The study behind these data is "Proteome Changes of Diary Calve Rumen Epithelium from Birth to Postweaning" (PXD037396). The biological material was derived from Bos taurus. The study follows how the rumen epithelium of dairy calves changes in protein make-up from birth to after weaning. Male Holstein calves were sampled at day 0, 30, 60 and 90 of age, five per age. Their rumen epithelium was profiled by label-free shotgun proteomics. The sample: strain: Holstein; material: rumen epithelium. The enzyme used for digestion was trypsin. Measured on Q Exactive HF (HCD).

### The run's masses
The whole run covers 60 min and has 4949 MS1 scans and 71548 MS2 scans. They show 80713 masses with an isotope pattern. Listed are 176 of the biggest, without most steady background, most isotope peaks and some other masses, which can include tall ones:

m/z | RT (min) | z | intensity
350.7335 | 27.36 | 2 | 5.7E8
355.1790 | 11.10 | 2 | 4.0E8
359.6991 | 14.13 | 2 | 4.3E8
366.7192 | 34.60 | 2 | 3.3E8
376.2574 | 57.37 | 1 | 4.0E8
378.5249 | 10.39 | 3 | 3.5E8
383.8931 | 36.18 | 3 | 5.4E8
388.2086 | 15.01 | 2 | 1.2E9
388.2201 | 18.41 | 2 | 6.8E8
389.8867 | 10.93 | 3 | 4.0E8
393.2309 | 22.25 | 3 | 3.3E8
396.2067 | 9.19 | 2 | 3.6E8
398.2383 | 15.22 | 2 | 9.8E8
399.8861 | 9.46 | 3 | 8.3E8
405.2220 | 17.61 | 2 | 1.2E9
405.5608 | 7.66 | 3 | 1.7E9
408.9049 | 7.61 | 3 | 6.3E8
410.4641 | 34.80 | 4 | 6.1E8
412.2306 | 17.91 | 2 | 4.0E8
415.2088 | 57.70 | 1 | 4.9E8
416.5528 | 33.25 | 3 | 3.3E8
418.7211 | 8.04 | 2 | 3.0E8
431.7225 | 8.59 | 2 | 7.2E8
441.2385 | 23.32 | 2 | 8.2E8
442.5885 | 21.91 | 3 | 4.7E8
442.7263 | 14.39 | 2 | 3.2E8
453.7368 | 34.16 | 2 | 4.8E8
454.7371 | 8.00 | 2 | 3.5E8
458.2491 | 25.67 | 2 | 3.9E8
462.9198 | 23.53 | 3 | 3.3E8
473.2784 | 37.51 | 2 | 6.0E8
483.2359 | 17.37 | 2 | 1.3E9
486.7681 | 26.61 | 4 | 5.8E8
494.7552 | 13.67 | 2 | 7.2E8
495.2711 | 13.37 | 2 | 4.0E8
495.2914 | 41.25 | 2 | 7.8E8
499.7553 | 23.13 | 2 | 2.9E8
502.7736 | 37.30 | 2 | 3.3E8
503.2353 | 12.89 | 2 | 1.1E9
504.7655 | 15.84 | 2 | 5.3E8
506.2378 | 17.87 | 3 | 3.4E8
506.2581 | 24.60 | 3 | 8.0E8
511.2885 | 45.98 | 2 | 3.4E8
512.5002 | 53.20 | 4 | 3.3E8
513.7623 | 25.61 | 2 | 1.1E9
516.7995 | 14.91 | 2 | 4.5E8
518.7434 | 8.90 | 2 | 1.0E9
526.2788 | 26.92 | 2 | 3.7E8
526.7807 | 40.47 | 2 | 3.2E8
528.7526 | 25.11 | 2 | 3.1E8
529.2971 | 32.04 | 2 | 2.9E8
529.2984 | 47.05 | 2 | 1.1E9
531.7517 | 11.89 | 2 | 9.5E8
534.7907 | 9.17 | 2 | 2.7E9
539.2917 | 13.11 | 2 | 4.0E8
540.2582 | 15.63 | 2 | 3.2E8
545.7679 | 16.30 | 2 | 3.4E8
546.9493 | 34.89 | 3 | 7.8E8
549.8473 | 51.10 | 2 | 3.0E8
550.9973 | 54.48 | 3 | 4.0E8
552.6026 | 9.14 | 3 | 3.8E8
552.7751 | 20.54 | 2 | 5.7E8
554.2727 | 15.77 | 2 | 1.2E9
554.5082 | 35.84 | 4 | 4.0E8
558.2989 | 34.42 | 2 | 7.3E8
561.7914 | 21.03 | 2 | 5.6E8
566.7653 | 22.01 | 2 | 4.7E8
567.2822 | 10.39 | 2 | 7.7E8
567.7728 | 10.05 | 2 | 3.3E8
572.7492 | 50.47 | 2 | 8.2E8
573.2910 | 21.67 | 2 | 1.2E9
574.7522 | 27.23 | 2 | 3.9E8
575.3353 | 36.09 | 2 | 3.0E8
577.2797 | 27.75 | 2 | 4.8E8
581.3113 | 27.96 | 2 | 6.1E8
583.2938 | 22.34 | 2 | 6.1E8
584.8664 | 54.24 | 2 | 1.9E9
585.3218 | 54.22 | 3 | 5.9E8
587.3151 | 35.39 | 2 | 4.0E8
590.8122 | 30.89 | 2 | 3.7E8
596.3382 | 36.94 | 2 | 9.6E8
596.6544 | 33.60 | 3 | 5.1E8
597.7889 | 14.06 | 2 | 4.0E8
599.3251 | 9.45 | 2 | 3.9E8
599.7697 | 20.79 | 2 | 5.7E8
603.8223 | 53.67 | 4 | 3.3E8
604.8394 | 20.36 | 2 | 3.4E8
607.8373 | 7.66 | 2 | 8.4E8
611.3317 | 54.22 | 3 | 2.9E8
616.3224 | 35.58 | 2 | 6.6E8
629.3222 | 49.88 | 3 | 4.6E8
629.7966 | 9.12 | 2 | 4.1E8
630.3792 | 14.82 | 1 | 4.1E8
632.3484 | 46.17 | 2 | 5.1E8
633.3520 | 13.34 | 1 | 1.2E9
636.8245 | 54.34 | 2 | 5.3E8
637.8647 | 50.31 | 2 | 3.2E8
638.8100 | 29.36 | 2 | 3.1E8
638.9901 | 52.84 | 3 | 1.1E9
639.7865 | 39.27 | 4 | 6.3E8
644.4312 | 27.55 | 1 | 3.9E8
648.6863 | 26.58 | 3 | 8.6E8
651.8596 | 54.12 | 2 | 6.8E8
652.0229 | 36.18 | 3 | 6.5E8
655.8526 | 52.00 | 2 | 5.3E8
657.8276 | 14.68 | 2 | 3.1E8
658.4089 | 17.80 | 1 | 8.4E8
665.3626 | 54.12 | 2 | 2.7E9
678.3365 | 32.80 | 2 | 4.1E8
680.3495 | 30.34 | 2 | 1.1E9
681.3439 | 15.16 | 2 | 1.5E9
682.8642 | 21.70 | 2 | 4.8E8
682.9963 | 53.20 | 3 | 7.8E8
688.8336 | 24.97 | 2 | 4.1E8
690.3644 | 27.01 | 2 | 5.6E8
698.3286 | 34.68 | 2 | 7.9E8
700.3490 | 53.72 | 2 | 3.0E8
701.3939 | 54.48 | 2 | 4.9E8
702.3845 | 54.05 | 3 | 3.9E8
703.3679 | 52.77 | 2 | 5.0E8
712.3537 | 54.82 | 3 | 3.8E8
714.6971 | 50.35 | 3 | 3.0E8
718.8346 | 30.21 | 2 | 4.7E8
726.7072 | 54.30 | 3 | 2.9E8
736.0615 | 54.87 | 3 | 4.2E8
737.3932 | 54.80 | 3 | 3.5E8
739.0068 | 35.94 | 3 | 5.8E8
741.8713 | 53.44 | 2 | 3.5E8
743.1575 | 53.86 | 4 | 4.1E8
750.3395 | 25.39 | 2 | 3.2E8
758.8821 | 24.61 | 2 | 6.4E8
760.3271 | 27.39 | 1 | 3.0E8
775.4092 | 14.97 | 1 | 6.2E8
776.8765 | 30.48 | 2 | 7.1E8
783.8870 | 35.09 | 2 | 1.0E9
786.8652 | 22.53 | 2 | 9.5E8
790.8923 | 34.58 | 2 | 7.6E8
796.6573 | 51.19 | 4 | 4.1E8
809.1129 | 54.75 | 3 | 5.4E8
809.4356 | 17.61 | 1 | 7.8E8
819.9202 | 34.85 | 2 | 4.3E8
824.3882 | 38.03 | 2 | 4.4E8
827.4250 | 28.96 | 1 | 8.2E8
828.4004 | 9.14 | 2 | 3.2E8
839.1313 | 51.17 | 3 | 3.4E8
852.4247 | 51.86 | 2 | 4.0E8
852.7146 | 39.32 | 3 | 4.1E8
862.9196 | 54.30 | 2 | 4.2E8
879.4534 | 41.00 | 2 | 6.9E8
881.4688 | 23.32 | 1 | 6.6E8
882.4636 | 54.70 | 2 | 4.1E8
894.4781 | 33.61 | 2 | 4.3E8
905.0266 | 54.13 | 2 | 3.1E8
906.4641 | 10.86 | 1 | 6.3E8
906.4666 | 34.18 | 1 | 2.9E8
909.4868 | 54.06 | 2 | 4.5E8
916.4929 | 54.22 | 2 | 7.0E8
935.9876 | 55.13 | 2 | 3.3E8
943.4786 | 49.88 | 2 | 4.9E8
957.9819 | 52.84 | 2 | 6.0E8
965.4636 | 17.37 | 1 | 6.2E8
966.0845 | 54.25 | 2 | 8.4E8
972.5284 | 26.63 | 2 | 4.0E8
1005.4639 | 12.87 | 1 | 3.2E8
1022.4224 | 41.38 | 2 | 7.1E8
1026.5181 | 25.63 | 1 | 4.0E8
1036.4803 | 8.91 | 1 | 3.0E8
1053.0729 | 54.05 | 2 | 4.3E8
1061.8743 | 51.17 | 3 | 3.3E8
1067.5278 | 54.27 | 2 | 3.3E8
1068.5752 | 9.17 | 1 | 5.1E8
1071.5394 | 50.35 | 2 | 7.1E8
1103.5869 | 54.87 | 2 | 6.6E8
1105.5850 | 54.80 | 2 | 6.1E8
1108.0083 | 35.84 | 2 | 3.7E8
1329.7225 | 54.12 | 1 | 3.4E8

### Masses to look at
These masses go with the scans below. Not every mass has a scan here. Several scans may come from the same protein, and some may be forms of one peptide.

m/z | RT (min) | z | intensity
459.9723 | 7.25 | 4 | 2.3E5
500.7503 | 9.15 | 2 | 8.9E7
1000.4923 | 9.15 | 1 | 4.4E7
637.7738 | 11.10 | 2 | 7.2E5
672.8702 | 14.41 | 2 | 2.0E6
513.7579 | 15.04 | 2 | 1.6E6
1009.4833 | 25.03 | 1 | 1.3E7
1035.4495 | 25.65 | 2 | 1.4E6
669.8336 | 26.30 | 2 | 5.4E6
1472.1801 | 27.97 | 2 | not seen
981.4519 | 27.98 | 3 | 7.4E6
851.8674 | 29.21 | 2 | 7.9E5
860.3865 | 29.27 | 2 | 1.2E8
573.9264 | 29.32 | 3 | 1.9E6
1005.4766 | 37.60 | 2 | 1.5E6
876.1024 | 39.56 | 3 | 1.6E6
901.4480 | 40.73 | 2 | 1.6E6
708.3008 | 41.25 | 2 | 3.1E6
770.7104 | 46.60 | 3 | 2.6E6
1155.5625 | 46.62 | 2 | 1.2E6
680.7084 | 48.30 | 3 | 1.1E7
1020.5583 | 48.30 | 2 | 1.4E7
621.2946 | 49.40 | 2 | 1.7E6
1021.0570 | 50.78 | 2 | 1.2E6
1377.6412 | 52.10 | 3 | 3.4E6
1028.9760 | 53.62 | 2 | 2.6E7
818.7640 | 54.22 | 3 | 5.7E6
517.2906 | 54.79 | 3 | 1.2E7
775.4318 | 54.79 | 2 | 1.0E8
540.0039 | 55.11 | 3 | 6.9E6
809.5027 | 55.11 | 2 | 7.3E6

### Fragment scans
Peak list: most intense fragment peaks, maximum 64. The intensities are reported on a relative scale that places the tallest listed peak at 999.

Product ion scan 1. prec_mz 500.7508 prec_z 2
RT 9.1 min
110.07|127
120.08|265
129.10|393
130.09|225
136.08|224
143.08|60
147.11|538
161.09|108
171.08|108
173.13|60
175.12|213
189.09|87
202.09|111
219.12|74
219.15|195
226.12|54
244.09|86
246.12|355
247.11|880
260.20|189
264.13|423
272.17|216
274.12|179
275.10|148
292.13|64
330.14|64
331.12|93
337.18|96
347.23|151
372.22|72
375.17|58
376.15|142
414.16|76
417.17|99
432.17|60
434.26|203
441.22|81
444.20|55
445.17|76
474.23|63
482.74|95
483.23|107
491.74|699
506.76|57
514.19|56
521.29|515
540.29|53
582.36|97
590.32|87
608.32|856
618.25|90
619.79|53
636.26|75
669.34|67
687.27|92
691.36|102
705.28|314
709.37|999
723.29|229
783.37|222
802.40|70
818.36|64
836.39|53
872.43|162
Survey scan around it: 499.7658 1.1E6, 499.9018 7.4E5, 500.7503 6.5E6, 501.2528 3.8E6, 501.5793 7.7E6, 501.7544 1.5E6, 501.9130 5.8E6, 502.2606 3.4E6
Assignment: QYTSSSSIK, almost certain, 99%
From: Keratin, type I cytoskeletal 14 (KRT14, F1MC11) (or a close relative)
Peak identities:
ion	m/z
y1	147.11
y2	260.20
y3	347.23
y4	434.26
y5	521.29
y6	608.32
y7	709.37
y8	872.43
b2	292.13
y1-H2O	129.10
y1-NH3	130.09
y6-H2O	590.32
y7-H2O	691.36
b2-H2O	274.12
b2-NH3	275.10
b3-H2O	375.17
b3-NH3	376.15
b6-H2O	636.26
b7-H2O	723.29
b8-H2O	836.39
a2	264.13
precursor-H2O++	491.74
int(TS-CO)	161.09
int(TS-H2O)	171.08
int(TS)	189.09
imm Y	136.08
Probable second peptide in the scan: FVEDTKNEVHER (3+, m/z 501.58): y1 175.12, y3 441.22, y4 540.29, y5 669.34, y6 783.37

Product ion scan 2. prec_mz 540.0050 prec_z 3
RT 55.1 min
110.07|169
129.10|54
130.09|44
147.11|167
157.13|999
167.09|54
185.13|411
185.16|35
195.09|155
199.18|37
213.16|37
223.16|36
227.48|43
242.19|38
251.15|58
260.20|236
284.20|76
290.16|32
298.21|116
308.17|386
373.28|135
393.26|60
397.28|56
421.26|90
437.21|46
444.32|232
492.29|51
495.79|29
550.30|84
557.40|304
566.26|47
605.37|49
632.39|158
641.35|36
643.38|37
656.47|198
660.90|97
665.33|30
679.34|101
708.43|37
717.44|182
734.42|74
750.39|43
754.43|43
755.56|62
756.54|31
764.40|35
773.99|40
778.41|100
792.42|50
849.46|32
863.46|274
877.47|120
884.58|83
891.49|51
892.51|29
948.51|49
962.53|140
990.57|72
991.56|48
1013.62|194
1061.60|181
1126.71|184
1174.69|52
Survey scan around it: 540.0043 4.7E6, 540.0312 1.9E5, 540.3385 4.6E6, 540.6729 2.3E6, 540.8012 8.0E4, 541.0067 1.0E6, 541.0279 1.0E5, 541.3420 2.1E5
Assignment: ALLGHLEEVVLALLK, almost certain, 99%
From: Annexin A1 (ANXA1, P46193)
Peak identities:
ion	m/z
y1	147.11
y2	260.20
y3	373.28
y4	444.32
y5	557.40
y6	656.47
y8	884.58
y9	1013.62
y10	1126.71
y11++	632.39
y12++	660.90
y13++	717.44
y14++	773.99
b2	185.13
b3	298.21
b5	492.29
b6	605.37
b7	734.42
b8	863.46
b9	962.53
b10	1061.60
b11	1174.69
y1-H2O	129.10
y1-NH3	130.09
y13-H2O++	708.43
a2	157.13
int(GH-CO)	167.09
int(VL-CO)	185.16
int(GH)	195.09
int(VL)	213.16
int(HL)	251.15
int(LLG)	284.20
int(LGH)	308.17
int(VLAL)	397.28
int(LLGH)	421.26
int(GHLE)	437.21
imm H	110.07

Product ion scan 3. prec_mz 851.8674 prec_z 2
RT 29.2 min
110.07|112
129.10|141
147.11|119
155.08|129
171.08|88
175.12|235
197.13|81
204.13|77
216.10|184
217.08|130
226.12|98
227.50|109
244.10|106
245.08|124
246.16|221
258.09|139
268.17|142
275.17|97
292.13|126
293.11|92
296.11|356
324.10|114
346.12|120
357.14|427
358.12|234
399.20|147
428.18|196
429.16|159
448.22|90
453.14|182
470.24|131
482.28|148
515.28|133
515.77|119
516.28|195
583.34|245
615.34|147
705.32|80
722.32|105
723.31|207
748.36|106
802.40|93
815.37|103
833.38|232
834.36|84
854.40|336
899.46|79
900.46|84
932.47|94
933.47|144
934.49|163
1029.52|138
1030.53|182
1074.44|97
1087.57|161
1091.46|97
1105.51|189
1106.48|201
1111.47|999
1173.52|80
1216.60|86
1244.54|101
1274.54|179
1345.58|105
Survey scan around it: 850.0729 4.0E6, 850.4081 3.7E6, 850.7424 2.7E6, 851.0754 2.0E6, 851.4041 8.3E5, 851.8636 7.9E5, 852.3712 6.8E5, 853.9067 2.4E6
Assignment: SEELAVN(-17.03)DDLADSDAR, less likely, 25%
From: Annexin A1 (ANXA1, P46193), if the peptide is right
Peak identities:
ion	m/z
y1	175.12
y2	246.16
y4	448.22
y10	1074.44
y11	1173.52
y12	1244.54
b2	217.08
b3	346.12

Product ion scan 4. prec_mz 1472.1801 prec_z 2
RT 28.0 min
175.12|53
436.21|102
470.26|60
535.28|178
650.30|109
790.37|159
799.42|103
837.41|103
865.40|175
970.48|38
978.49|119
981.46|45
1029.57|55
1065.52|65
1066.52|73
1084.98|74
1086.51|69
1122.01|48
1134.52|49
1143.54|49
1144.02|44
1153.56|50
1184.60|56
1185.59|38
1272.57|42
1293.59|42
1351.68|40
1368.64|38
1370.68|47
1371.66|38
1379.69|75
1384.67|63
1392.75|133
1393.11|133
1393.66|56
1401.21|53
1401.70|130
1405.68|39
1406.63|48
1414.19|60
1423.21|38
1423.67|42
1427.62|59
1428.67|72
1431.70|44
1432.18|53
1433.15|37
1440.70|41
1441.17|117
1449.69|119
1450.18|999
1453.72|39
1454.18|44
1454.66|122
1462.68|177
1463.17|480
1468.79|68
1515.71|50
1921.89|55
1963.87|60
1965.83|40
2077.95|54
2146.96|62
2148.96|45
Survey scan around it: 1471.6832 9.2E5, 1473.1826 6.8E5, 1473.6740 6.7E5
Assignment: LLEGEDAHLSSSQ(+0.98)FSSGSQSSRDVSSSR with an M+2 precursor, less likely, 35% / LLEGEDAHLSSSQFSSGSQSSRDVSSSR with an M+3 precursor, less likely, 30% / LLEGEDAHLSSSQFSSGSQ(+0.98)SSRDVSSSR with an M+2 precursor, less likely, 25%
From: Keratin, type I cytoskeletal 14 (KRT14, F1MC11) (or a close relative)
Peak identities (first sequence):
ion	m/z
y1	175.12
y4	436.21
y5	535.28
y6	650.30
y19	1963.87
y25++	1293.59
b8	865.40
b9	978.49
b10	1065.52
b13	1368.64
b14	1515.71
b11-H2O	1134.52
a8	837.41
precursor-NH3++	1462.68
b10 isotope	1066.52
precursor-NH3++ isotope	1463.17

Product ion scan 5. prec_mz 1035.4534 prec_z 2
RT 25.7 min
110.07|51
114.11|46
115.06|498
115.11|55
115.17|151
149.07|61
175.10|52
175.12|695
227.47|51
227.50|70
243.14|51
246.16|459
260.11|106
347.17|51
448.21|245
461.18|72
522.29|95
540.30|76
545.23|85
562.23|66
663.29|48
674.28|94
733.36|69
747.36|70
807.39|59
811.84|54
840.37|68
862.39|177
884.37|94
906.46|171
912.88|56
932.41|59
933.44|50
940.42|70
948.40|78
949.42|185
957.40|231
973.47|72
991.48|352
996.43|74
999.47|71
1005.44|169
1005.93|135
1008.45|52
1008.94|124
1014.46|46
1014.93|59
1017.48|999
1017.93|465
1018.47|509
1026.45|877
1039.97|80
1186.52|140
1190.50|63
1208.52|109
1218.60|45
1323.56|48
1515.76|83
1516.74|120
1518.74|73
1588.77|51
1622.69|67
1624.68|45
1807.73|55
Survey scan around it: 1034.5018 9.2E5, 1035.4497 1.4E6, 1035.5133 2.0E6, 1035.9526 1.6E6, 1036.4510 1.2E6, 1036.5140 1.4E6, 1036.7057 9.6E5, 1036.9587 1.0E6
Assignment: GDRSEELAVNDDLADSDAR and a sodium ion in place of a proton (+21.982 Da), position not fixed by the fragments, about even, 40%
From: Annexin A1 (ANXA1, P46193), if the peptide is right
Peak identities:
ion	m/z
y1	175.12
y2	246.16
y4	448.21
y7	747.36
y8	884.37
y17++	949.42
b5	545.23
b6	674.28
b11	1186.52
b12	1323.56
b15	1622.69
b15++	811.84
b17++	912.88
b18++	948.40
y16-H2O++	862.39
y17-H2O++	940.42
b8-H2O	840.37
b17-NH3	1807.73
precursor-H2O++	1026.45

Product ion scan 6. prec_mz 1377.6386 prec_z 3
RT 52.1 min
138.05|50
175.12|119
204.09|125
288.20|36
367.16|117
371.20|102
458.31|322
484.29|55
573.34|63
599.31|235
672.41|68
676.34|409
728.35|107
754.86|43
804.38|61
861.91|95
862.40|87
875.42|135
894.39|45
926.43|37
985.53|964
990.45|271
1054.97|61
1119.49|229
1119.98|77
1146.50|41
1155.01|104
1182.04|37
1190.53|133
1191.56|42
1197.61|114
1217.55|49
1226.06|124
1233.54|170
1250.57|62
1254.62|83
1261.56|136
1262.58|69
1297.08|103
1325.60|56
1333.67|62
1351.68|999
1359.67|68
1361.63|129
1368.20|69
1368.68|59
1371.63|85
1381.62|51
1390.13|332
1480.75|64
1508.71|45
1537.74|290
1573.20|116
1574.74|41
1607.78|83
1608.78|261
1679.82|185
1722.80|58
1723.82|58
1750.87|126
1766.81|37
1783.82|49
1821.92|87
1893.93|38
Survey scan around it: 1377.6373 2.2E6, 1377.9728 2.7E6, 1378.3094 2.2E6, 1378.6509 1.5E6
Assignment: RVDIDEFDENKFVDEQEEAAAAAGEPGPDPSEVDGLLR with an M+1 precursor, almost certain, 99%
From: Actin-related protein 2/3 complex subunit 5-like protein (ARPC5L, Q5E963)
Peak identities:
ion	m/z
y1	175.12
y2	288.20
y4	458.31
y5	573.34
y6	672.41
y9	985.53
y11	1197.61
y12	1254.62
y13	1351.68
y13++	676.34
y14	1480.75
y15	1537.74
y16	1608.78
y17	1679.82
y18	1750.87
y19	1821.92
b3	371.20
b4	484.29
b5	599.31
b6	728.35
b7	875.42
b8	990.45
b9	1119.49
b10	1233.54
b11	1361.63
b12	1508.71
b12++	754.86
b13	1607.78
b13++	804.38
b14	1722.80
b14++	861.91
b15++	926.43
b17++	1054.97
b19++	1155.01
b20++	1190.53
b21++	1226.06
b22++	1261.56
b23++	1297.08
b24++	1325.60
b25++	1390.13
b29++	1573.20
y13-H2O	1333.67
b19-NH3++	1146.50
b20-NH3++	1182.04
b21-NH3++	1217.55
b25-NH3++	1381.62
precursor-NH3+++	1371.63
int(PGPD)	367.16

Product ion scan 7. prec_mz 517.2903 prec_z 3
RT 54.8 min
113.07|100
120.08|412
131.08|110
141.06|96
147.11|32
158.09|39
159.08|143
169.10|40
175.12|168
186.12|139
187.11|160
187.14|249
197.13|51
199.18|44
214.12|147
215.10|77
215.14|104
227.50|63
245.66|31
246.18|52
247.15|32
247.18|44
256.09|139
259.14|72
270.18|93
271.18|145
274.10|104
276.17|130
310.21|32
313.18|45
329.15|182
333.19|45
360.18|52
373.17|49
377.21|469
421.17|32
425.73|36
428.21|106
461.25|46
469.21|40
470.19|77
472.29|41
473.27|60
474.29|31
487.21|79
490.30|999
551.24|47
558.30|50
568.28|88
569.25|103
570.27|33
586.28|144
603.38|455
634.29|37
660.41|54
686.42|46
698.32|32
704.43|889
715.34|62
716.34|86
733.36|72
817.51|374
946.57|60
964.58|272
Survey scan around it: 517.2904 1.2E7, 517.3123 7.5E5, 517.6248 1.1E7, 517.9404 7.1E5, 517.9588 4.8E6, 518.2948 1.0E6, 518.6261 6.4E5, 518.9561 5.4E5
Assignment: GTDVNVFITILTTR, almost certain, 99%
From: Annexin A1 (ANXA1, P46193)
Peak identities:
ion	m/z
y1	175.12
y2	276.17
y3	377.21
y4	490.30
y4++	245.66
y5	603.38
y6	704.43
y7	817.51
y8	964.58
b2	159.08
b3	274.10
b4	373.17
b5	487.21
b6	586.28
b7	733.36
y1-NH3	158.09
y2-NH3	259.14
y3-NH3	360.18
y4-H2O	472.29
y4-NH3	473.27
y6-H2O	686.42
y8-H2O	946.57
y8-NH3++	474.29
b2-H2O	141.06
b3-H2O	256.09
b5-H2O	469.21
b5-NH3	470.19
b6-H2O	568.28
b6-NH3	569.25
b7-H2O	715.34
a2	131.08
int(VN-CO)	186.12
int(DV-CO)	187.11
int(IT-CO)	187.14
int(IT-H2O)	197.13
int(VN)	214.12
int(DV)	215.10
int(IT)	215.14
int(VNV)	313.18
int(DVN)	329.15
int(DVNV)	428.21
imm F	120.08

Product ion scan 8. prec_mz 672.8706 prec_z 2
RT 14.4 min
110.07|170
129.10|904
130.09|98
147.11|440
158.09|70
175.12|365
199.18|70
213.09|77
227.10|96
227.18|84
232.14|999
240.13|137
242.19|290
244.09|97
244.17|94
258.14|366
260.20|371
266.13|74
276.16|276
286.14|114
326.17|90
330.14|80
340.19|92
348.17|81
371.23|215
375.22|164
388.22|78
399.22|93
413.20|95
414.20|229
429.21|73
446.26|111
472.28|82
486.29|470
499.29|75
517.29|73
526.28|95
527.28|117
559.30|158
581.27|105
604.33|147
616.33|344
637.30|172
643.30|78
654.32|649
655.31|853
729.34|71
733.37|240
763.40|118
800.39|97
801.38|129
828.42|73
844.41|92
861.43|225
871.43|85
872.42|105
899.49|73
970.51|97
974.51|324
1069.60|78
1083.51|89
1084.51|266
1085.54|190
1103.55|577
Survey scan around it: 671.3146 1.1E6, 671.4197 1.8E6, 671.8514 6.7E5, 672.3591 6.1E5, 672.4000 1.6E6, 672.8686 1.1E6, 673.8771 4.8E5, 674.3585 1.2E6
Assignment: LKELQESAAVEK, almost certain, 99%
From: Monoacylglycerol lipase ABHD6 (ABHD6, Q1LZ86)
Peak identities:
ion	m/z
y1	147.11
y2	276.16
y3	375.22
y4	446.26
y5	517.29
y6	604.33
y7	733.37
y8	861.43
y9	974.51
y10	1103.55
y11++	616.33
b2	242.19
b3	371.23
b8	899.49
b9	970.51
b10	1069.60
y1-H2O	129.10
y1-NH3	130.09
y2-H2O	258.14
y5-H2O	499.29
y8-NH3	844.41
y10-H2O	1085.54

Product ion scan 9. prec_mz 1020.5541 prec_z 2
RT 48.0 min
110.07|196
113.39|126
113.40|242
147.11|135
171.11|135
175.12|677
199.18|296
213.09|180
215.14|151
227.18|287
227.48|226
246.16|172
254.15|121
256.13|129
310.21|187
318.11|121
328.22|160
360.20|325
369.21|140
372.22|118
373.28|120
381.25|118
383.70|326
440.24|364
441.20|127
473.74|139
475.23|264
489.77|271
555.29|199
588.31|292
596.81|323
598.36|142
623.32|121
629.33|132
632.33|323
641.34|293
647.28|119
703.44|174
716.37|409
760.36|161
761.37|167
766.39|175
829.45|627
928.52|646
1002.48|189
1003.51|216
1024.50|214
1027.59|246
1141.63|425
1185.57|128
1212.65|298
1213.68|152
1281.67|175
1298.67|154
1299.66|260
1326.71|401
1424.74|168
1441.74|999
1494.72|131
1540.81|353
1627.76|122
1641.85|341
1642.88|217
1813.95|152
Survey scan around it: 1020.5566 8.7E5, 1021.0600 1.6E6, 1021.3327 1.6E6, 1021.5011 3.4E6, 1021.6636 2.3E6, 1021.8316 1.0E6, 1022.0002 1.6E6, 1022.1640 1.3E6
Assignment: ILTATVDNANVVLQIDNAR, almost certain, 99%
From: Keratin, type I cytoskeletal 14 (KRT14, F1MC11) (or a close relative)
Peak identities:
ion	m/z
y1	175.12
y2	246.16
y3	360.20
y4	475.23
y5	588.31
y6	716.37
y7	829.45
y8	928.52
y9	1027.59
y10	1141.63
y12	1326.71
y13	1441.74
y14	1540.81
y15	1641.85
y17	1813.95
b2	227.18
b3	328.22
b3-H2O	310.21
b4-H2O	381.25
a2	199.18

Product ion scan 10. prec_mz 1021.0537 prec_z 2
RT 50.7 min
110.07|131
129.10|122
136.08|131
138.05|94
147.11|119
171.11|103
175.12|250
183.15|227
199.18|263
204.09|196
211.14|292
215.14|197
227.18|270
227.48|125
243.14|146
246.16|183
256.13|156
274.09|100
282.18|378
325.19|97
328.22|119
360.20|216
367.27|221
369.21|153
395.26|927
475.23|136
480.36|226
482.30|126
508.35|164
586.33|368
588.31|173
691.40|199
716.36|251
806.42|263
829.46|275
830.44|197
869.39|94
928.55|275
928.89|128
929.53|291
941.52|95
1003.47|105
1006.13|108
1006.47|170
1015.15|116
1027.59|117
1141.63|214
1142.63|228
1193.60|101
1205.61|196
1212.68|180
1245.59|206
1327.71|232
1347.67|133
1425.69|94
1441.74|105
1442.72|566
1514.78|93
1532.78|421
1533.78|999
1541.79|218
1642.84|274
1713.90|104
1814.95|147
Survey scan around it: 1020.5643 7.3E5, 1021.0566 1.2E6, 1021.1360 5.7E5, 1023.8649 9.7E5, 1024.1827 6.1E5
Compared with scan 9, the neutral mass is about 1.00 Da heavier. The peaks in common include scan 9's y2, y3, y4, y5, y6, y7, y9 and y10. Moved by the same mass: scan 9's y12 to 1327.71, y13 to 1442.72, y14 to 1541.79, y15 to 1642.84, y17 to 1814.95.
Assignment: ILTATVDN(+0.98)ANVVLQIDNAR, highly likely, 95%
From: Keratin, type I cytoskeletal 14 (KRT14, F1MC11) (or a close relative)
Peak identities:
ion	m/z
y1	175.12
y2	246.16
y3	360.20
y4	475.23
y5	588.31
y6	716.36
y7	829.46
y9	1027.59
y10	1141.63
y11	1212.68
y12	1327.71
y13	1442.72
y14	1541.79
y15	1642.84
y16	1713.90
y17	1814.95
b2	227.18
b3	328.22
y13-NH3	1425.69
b5-H2O	482.30
a2	199.18
y10 isotope	1142.63

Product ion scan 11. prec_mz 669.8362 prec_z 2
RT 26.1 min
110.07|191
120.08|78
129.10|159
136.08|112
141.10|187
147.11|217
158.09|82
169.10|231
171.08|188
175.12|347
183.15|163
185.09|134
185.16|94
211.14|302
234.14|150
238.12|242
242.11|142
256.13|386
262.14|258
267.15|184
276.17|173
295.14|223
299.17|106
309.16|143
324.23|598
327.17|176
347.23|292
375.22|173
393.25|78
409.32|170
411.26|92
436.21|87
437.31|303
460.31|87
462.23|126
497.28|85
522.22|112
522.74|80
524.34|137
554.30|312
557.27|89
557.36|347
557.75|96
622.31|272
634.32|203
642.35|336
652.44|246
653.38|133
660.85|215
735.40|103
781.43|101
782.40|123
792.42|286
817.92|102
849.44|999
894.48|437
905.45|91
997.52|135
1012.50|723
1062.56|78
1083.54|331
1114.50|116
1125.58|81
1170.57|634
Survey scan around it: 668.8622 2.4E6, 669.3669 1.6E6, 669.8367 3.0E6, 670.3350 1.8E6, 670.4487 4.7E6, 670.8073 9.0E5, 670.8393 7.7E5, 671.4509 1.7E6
Assignment: APSAYGGLSVSSSR, almost certain, 99%
From: Keratin, type I cytoskeletal 14 (KRT14, F1MC11) (or a close relative)
Peak identities:
ion	m/z
y1	175.12
y4	436.21
y6	622.31
y7	735.40
y8	792.42
y9	849.44
y10	1012.50
y11	1083.54
y12	1170.57
y13++	634.32
b2	169.10
b3	256.13
b4	327.17
y1-NH3	158.09
b3-H2O	238.12
b4-H2O	309.16
a2	141.10
a4	299.17
int(PS)	185.09
imm Y	136.08

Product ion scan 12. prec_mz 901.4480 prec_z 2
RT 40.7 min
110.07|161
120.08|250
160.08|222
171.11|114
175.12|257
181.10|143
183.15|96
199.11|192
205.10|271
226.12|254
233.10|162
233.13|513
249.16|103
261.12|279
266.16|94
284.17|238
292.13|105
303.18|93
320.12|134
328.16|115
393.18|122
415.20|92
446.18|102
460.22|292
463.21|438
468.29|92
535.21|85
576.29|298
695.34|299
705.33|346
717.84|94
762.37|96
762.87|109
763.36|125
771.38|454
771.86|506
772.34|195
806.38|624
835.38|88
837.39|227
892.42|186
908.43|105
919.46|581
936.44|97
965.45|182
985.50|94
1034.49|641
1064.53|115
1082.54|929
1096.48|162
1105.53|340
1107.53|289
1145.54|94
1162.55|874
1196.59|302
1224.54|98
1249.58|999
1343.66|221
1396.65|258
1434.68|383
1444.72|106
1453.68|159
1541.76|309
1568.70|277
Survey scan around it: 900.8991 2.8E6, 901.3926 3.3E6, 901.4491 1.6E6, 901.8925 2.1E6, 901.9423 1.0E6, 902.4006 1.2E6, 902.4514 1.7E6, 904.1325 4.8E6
Assignment: PYPTFNPSSDVEALHK, almost certain, 99%
From: Annexin A1 (ANXA1, P46193)
Peak identities:
ion	m/z
y2	284.17
y4	468.29
y9	985.50
y10	1082.54
y11	1196.59
y12	1343.66
y13	1444.72
y14	1541.76
y14++	771.38
b2	261.12
y2-H2O	266.16
y10-H2O	1064.53
y14-H2O++	762.37
y14-NH3++	762.87
a2	233.13
precursor-H2O++	892.42
int(PTFN)	460.22
imm H	110.07
imm F	120.08

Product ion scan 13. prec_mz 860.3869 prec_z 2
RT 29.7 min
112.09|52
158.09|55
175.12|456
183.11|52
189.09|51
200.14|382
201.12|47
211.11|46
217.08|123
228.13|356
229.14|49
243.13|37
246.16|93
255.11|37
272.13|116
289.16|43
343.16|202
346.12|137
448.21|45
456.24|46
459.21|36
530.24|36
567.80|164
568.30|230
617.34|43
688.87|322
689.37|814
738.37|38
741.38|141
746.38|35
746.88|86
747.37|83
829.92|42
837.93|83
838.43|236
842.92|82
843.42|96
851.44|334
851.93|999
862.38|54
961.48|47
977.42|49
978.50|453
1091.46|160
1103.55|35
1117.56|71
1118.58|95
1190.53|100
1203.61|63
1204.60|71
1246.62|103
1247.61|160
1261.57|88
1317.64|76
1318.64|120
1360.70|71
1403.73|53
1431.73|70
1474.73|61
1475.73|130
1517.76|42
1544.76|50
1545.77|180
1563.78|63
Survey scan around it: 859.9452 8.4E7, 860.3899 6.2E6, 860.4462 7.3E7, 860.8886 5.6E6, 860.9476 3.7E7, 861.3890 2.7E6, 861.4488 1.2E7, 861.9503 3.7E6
Assignment: SEELAVNDDLADSDAR, almost certain, 99%
From: Annexin A1 (ANXA1, P46193)
Peak identities:
ion	m/z
y1	175.12
y2	246.16
y4	448.21
y9	977.42
y10	1091.46
y11	1190.53
y12	1261.57
b2	217.08
b3	346.12
b4	459.21
b5	530.24
y1-NH3	158.09
a2	189.09
imm R-NH3	112.09
Probable second peptide in the scan: NLDIERPTYTNLNR (2+, m/z 859.94): b2 228.13, y2 289.16, b3 343.16, b4 456.24, y5 617.34, b6 741.38, y8 978.50, b10 1203.61, b11 1317.64, b13 1544.76

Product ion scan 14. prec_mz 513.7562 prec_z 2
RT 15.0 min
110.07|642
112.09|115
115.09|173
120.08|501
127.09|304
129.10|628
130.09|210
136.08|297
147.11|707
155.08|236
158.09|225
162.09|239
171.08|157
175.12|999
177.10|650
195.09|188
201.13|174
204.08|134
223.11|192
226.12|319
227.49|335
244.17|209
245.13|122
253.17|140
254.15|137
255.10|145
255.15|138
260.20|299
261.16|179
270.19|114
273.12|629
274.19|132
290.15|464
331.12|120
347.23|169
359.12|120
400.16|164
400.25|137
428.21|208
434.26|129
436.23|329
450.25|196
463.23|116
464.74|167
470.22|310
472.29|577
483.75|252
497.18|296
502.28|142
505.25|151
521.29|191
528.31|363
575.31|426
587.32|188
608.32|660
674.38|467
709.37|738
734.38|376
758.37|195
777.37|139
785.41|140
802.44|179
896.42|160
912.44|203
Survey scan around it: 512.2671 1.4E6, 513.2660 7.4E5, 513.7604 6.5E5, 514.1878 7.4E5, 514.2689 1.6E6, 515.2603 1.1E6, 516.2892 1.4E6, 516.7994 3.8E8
Relative to scan 1, the neutral mass is about 26.01 Da heavier. Shared peaks include scan 1's y1, y2, y3, y4, y5, y6 and y7.
Assignment: (+26.02)-QYTSSSSIK, highly likely, 85%
From: Keratin, type I cytoskeletal 14 (KRT14, F1MC11) (or a close relative)
Peak identities:
ion	m/z
y1	147.11
y2	260.20
y3	347.23
y4	434.26
y5	521.29
y6	608.32
y7	709.37
b1	155.08
y1-H2O	129.10
y1-NH3	130.09
y8-NH3++	428.21
a1	127.09
a2	290.15
precursor-NH3++	505.25
imm Y	136.08

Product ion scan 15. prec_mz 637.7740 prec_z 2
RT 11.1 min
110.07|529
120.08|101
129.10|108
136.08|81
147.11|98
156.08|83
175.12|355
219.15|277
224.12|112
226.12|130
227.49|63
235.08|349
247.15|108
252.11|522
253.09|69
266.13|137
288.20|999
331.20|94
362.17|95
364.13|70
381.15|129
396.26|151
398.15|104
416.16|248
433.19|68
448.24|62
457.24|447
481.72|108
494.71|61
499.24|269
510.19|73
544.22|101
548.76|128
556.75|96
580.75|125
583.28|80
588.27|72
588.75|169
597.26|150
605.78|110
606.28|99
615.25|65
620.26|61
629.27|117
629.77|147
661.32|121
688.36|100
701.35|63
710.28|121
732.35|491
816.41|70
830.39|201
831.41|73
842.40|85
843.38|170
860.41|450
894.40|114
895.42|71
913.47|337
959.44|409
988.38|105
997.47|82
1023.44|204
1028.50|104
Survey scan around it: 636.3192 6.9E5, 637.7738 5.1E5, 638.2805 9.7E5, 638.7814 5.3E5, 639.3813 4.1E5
Assignment: NHEEEM(+15.99)NSLR, almost certain, 99%
From: Keratin, type I cytoskeletal 14 (KRT14, F1MC11) (or a close relative)
Peak identities:
ion	m/z
y1	175.12
y2	288.20
y7	894.40
y8	1023.44
y9++	580.75
b2	252.11
b3	381.15
b4	510.19
y7-CH4SO	830.39
y8-CH4SO	959.44
y9-CH4SO++	548.76
b2-NH3	235.08
b3-NH3	364.13
a2	224.12
precursor-CH4SO++	605.78
imm H	110.07

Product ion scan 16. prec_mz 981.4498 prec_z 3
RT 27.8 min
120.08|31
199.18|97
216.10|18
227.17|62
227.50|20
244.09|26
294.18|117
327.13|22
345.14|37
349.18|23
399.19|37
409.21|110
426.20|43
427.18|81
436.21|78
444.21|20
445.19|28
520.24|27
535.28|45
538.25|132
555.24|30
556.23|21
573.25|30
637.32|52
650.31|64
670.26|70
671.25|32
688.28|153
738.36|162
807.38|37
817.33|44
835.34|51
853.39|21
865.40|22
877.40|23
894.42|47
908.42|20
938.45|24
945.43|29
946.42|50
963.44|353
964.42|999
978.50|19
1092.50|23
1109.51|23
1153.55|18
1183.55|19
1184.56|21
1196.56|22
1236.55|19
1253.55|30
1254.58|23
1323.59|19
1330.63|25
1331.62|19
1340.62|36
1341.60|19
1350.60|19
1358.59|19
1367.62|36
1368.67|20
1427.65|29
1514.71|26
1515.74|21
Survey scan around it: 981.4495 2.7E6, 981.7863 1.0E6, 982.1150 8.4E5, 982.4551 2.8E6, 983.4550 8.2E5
Assignment: LLEGEDAHLSSSQFSSGSQ(+0.98)SSRDVSSSR with an M+1 precursor, highly likely, 90%
From: Keratin, type I cytoskeletal 14 (KRT14, F1MC11) (or a close relative)
Peak identities:
ion	m/z
y3	349.18
y4	436.21
y5	535.28
y6	650.31
y10	1109.51
y11	1196.56
y12	1253.55
y13	1340.62
y14	1427.65
b2	227.17
b8	865.40
b9	978.50
b13	1367.62
b14	1514.71
y9-NH3	963.44
y10-NH3	1092.50
y12-NH3	1236.55
y13-NH3	1323.59
b13-NH3	1350.60
b18-NH3++	908.42
b26-H2O++	1331.62
a2	199.18
imm F	120.08

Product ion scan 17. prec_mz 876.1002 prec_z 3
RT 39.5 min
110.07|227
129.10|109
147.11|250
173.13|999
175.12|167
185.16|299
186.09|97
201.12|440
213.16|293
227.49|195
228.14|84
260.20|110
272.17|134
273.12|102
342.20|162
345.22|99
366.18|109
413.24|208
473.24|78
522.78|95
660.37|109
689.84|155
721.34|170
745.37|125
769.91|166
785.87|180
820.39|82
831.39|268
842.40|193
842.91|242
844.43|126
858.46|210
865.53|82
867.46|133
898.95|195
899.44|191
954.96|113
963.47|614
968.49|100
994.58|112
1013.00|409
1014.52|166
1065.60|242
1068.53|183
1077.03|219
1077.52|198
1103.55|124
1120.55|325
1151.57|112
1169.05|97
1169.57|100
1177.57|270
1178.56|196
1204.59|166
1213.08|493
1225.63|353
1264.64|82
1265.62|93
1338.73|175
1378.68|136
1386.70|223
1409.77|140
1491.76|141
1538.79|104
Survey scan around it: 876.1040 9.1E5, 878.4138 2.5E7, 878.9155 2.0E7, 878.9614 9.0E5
Assignment: SIANSQVELLENC(+57.02)GHSVVMERPR with an M+1 precursor, almost certain, 99%
From: Monoacylglycerol lipase ABHD6 (ABHD6, Q1LZ86)
Peak identities:
ion	m/z
y1	175.12
y12++	721.34
y13++	785.87
y14++	842.40
y15++	898.95
y16++	963.47
y17++	1013.00
y18++	1077.03
y19++	1120.55
y21++	1213.08
b2	201.12
b3	272.17
b5	473.24
b21++	1177.57
y16-NH3++	954.96
y18-NH3++	1068.53
y21-NH3++	1204.59
b21-NH3++	1169.05
a2	173.13
int(AN)	186.09
int(QV)	228.14
int(ANS)	273.12
int(VEL)	342.20
imm H	110.07
y14++ isotope	842.91

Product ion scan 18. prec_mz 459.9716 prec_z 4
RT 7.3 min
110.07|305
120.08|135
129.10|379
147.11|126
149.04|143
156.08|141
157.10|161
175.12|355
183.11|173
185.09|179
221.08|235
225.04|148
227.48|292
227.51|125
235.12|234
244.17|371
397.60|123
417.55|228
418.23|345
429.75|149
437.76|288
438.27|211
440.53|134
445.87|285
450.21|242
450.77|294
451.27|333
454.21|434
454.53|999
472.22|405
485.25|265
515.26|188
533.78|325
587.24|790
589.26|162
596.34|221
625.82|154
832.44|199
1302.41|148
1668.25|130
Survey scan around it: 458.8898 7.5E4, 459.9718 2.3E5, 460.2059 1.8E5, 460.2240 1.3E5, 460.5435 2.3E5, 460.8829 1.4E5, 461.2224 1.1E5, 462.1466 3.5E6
Assignment: REEGDPSPHSGGVC(+57.02)KPK, highly likely, 90%
From: Nuclear receptor corepressor 1 (NCOR1, A0AAA9RZH3)
Peak identities:
ion	m/z
y1	147.11
y2	244.17
y8	832.44
y9++	485.25
y10++	533.78
y12++	625.82
y12+++	417.55
b4	472.22
b5	587.24
y1-H2O	129.10
y4-NH3	515.26
b4-H2O	454.21
imm H	110.07

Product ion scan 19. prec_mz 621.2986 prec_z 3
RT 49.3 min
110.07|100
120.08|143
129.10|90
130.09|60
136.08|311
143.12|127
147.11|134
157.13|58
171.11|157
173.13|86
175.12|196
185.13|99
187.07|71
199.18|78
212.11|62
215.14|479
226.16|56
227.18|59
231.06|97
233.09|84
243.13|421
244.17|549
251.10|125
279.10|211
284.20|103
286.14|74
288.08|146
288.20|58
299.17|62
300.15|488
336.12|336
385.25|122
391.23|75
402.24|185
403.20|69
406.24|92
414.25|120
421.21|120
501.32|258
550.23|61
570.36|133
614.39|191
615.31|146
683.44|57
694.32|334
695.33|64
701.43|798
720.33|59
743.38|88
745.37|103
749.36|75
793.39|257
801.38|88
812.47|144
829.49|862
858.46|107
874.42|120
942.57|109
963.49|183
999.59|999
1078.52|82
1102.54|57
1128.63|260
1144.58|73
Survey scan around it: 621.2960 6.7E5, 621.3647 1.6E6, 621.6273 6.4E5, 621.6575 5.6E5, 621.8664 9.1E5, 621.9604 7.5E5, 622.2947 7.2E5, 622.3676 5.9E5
Assignment: no confident match

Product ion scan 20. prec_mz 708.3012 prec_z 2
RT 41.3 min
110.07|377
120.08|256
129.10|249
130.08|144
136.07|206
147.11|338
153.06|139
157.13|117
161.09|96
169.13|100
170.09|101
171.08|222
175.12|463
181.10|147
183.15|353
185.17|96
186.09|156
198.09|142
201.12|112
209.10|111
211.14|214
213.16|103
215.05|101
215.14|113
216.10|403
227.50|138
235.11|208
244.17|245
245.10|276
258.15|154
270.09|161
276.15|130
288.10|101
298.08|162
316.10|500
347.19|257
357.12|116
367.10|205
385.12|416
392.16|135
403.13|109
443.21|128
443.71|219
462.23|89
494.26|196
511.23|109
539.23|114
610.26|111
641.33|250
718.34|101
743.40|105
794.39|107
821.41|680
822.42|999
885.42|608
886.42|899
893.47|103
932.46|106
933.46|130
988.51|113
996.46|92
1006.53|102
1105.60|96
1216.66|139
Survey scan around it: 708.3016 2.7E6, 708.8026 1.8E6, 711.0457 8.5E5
Assignment: C(+39.99)ATSQPM(+15.99)FFAEK, about even, 55% / C(+39.99)ATSQP(+15.99)MFFAEK, less likely, 15%
From: Annexin A1 (ANXA1, P46193), if the peptide is right
Peak identities (first sequence):
ion	m/z
y1	147.11
y2	276.15
y3	347.19
y4	494.26
y5	641.33
y7	885.42
y7++	443.21
b2	215.05
b3	316.10
b4	403.13
y1-H2O	129.10
y1-NH3	130.08
y2-H2O	258.15
y7-CH4SO	821.41
y8-NH3	996.46
b3-H2O	298.08
b4-H2O	385.12
a3	288.10
int(PM(+15.99)FF)	539.23
imm F	120.08

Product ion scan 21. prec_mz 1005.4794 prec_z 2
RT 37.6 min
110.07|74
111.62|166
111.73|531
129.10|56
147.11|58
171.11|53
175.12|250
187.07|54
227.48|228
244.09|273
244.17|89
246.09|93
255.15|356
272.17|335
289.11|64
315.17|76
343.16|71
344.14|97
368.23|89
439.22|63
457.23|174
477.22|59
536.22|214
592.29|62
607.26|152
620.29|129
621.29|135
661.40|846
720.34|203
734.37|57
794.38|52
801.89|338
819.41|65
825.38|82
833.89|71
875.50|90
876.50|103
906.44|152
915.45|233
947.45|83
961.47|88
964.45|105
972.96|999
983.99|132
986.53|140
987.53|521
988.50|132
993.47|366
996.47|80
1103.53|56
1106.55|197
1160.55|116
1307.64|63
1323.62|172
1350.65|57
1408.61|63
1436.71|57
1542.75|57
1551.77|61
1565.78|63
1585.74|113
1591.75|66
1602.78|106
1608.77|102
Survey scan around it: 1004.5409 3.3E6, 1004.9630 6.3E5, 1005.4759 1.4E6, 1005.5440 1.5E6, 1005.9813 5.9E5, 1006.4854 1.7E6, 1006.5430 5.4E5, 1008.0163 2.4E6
Assignment: SSGGIGGGSSR(+0.98)ISSVLAGGSC(+57.02)R, highly likely, 90%
From: Keratin, type I cytoskeletal 14 (KRT14, F1MC11) (or a close relative)
Peak identities:
ion	m/z
y1	175.12
y5	536.22
y6	607.26
y7	720.34
y8	819.41
y9	906.44
y10	993.47
y11	1106.55
y16	1551.77
y17	1608.77
b4	289.11
y17-NH3	1591.75
precursor-H2O++	996.47

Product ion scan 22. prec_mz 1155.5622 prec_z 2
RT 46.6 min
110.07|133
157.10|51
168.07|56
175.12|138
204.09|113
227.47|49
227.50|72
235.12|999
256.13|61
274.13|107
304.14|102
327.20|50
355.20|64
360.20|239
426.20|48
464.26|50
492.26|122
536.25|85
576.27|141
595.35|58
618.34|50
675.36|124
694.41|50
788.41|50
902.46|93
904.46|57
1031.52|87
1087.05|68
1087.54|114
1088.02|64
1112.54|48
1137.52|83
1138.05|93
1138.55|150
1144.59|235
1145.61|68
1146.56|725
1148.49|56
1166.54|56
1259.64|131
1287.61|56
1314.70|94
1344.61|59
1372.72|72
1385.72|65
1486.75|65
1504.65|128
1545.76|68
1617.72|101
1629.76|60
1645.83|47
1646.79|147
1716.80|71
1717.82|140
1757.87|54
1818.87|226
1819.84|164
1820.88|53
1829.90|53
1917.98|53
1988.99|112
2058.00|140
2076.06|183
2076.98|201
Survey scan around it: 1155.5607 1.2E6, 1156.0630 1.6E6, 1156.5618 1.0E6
Assignment: HPSAVTAC(+57.02)NLDLENLVTDANR, almost certain, 99%
From: Coatomer subunit gamma-1 (COPG1, P53620)
Peak identities:
ion	m/z
y1	175.12
y3	360.20
y5	576.27
y7	788.41
y8	902.46
y9	1031.52
y10	1144.59
y11	1259.64
y12	1372.72
y13	1486.75
y14	1646.79
y15	1717.82
y16	1818.87
y18	1988.99
y20++	1087.05
b2	235.12
b5	492.26
b11	1166.54
y14-NH3	1629.76
y19-H2O	2058.00
b3-H2O	304.14
precursor-H2O++	1146.56
int(PSA)	256.13
int(NLV)	327.20
int(PSAV)	355.20
imm H	110.07

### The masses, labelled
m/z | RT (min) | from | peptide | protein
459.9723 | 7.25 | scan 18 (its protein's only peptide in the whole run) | REEGDPSPHSGGVC(+57.02)KPK | NCOR1 (rests on one peptide)
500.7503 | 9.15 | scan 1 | QYTSSSSIK | KRT14 (or a close relative)
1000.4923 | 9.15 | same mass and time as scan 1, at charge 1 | QYTSSSSIK | KRT14 (or a close relative)
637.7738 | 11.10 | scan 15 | NHEEEM(+15.99)NSLR | KRT14 (or a close relative)
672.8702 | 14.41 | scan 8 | LKELQESAAVEK | ABHD6
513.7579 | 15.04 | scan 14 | (+26.02)-QYTSSSSIK | KRT14 (or a close relative)
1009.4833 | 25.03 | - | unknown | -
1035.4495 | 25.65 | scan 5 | GDRSEELAVNDDLADSDAR plus a sodium ion in place of a proton (+21.982 Da), site not determined (only a guess) | ANXA1, if the peptide is right
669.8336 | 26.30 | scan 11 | APSAYGGLSVSSSR | KRT14 (or a close relative)
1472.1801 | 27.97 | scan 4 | LLEGEDAHLSSSQ(+0.98)FSSGSQSSRDVSSSR with an M+2 precursor (uncertain) | KRT14 (or a close relative)
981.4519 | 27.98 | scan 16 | LLEGEDAHLSSSQFSSGSQ(+0.98)SSRDVSSSR with an M+1 precursor | KRT14 (or a close relative)
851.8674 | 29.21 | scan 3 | SEELAVN(-17.03)DDLADSDAR (only a guess) | ANXA1, if the peptide is right
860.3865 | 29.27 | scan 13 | SEELAVNDDLADSDAR | ANXA1
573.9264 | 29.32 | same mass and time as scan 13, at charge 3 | SEELAVNDDLADSDAR | ANXA1
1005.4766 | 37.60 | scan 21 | SSGGIGGGSSR(+0.98)ISSVLAGGSC(+57.02)R | KRT14 (or a close relative)
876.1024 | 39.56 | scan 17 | SIANSQVELLENC(+57.02)GHSVVMERPR with an M+1 precursor | ABHD6
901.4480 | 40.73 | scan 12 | PYPTFNPSSDVEALHK | ANXA1
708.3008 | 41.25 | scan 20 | C(+39.99)ATSQPM(+15.99)FFAEK (uncertain) | ANXA1, if the peptide is right
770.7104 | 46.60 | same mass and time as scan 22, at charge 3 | HPSAVTAC(+57.02)NLDLENLVTDANR | COPG1
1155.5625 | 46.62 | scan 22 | HPSAVTAC(+57.02)NLDLENLVTDANR | COPG1
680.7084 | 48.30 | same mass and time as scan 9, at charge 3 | ILTATVDNANVVLQIDNAR | KRT14 (or a close relative)
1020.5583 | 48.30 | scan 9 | ILTATVDNANVVLQIDNAR | KRT14 (or a close relative)
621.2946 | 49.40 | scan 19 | unknown | -
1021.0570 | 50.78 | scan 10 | ILTATVDN(+0.98)ANVVLQIDNAR | KRT14 (or a close relative)
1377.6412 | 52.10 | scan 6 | RVDIDEFDENKFVDEQEEAAAAAGEPGPDPSEVDGLLR with an M+1 precursor | ARPC5L
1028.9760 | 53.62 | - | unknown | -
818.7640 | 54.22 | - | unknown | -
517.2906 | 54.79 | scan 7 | GTDVNVFITILTTR | ANXA1
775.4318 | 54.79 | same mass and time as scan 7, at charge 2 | GTDVNVFITILTTR | ANXA1
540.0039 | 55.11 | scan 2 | ALLGHLEEVVLALLK | ANXA1
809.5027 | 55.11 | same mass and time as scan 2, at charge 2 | ALLGHLEEVVLALLK | ANXA1

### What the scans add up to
- Scans 1, 4, 9, 10, 11, 14, 15, 16 and 21: 6 peptides of Keratin, type I cytoskeletal 14 (KRT14, F1MC11). These scans cover residues 45-89, 220-238, 296-305 and 462-489 of its 515 residues.
- Scans 2, 7, 12 and 13: 4 peptides of Annexin A1 (ANXA1, P46193). These scans cover residues 38-53, 99-113, 189-204 and 215-228 of its 346 residues. Scans 3, 5 and 20 may belong here too.
- Scans 8 and 17: 2 peptides of Monoacylglycerol lipase ABHD6 (ABHD6, Q1LZ86). These scans cover residues 188-199 and 292-314 of its 337 residues.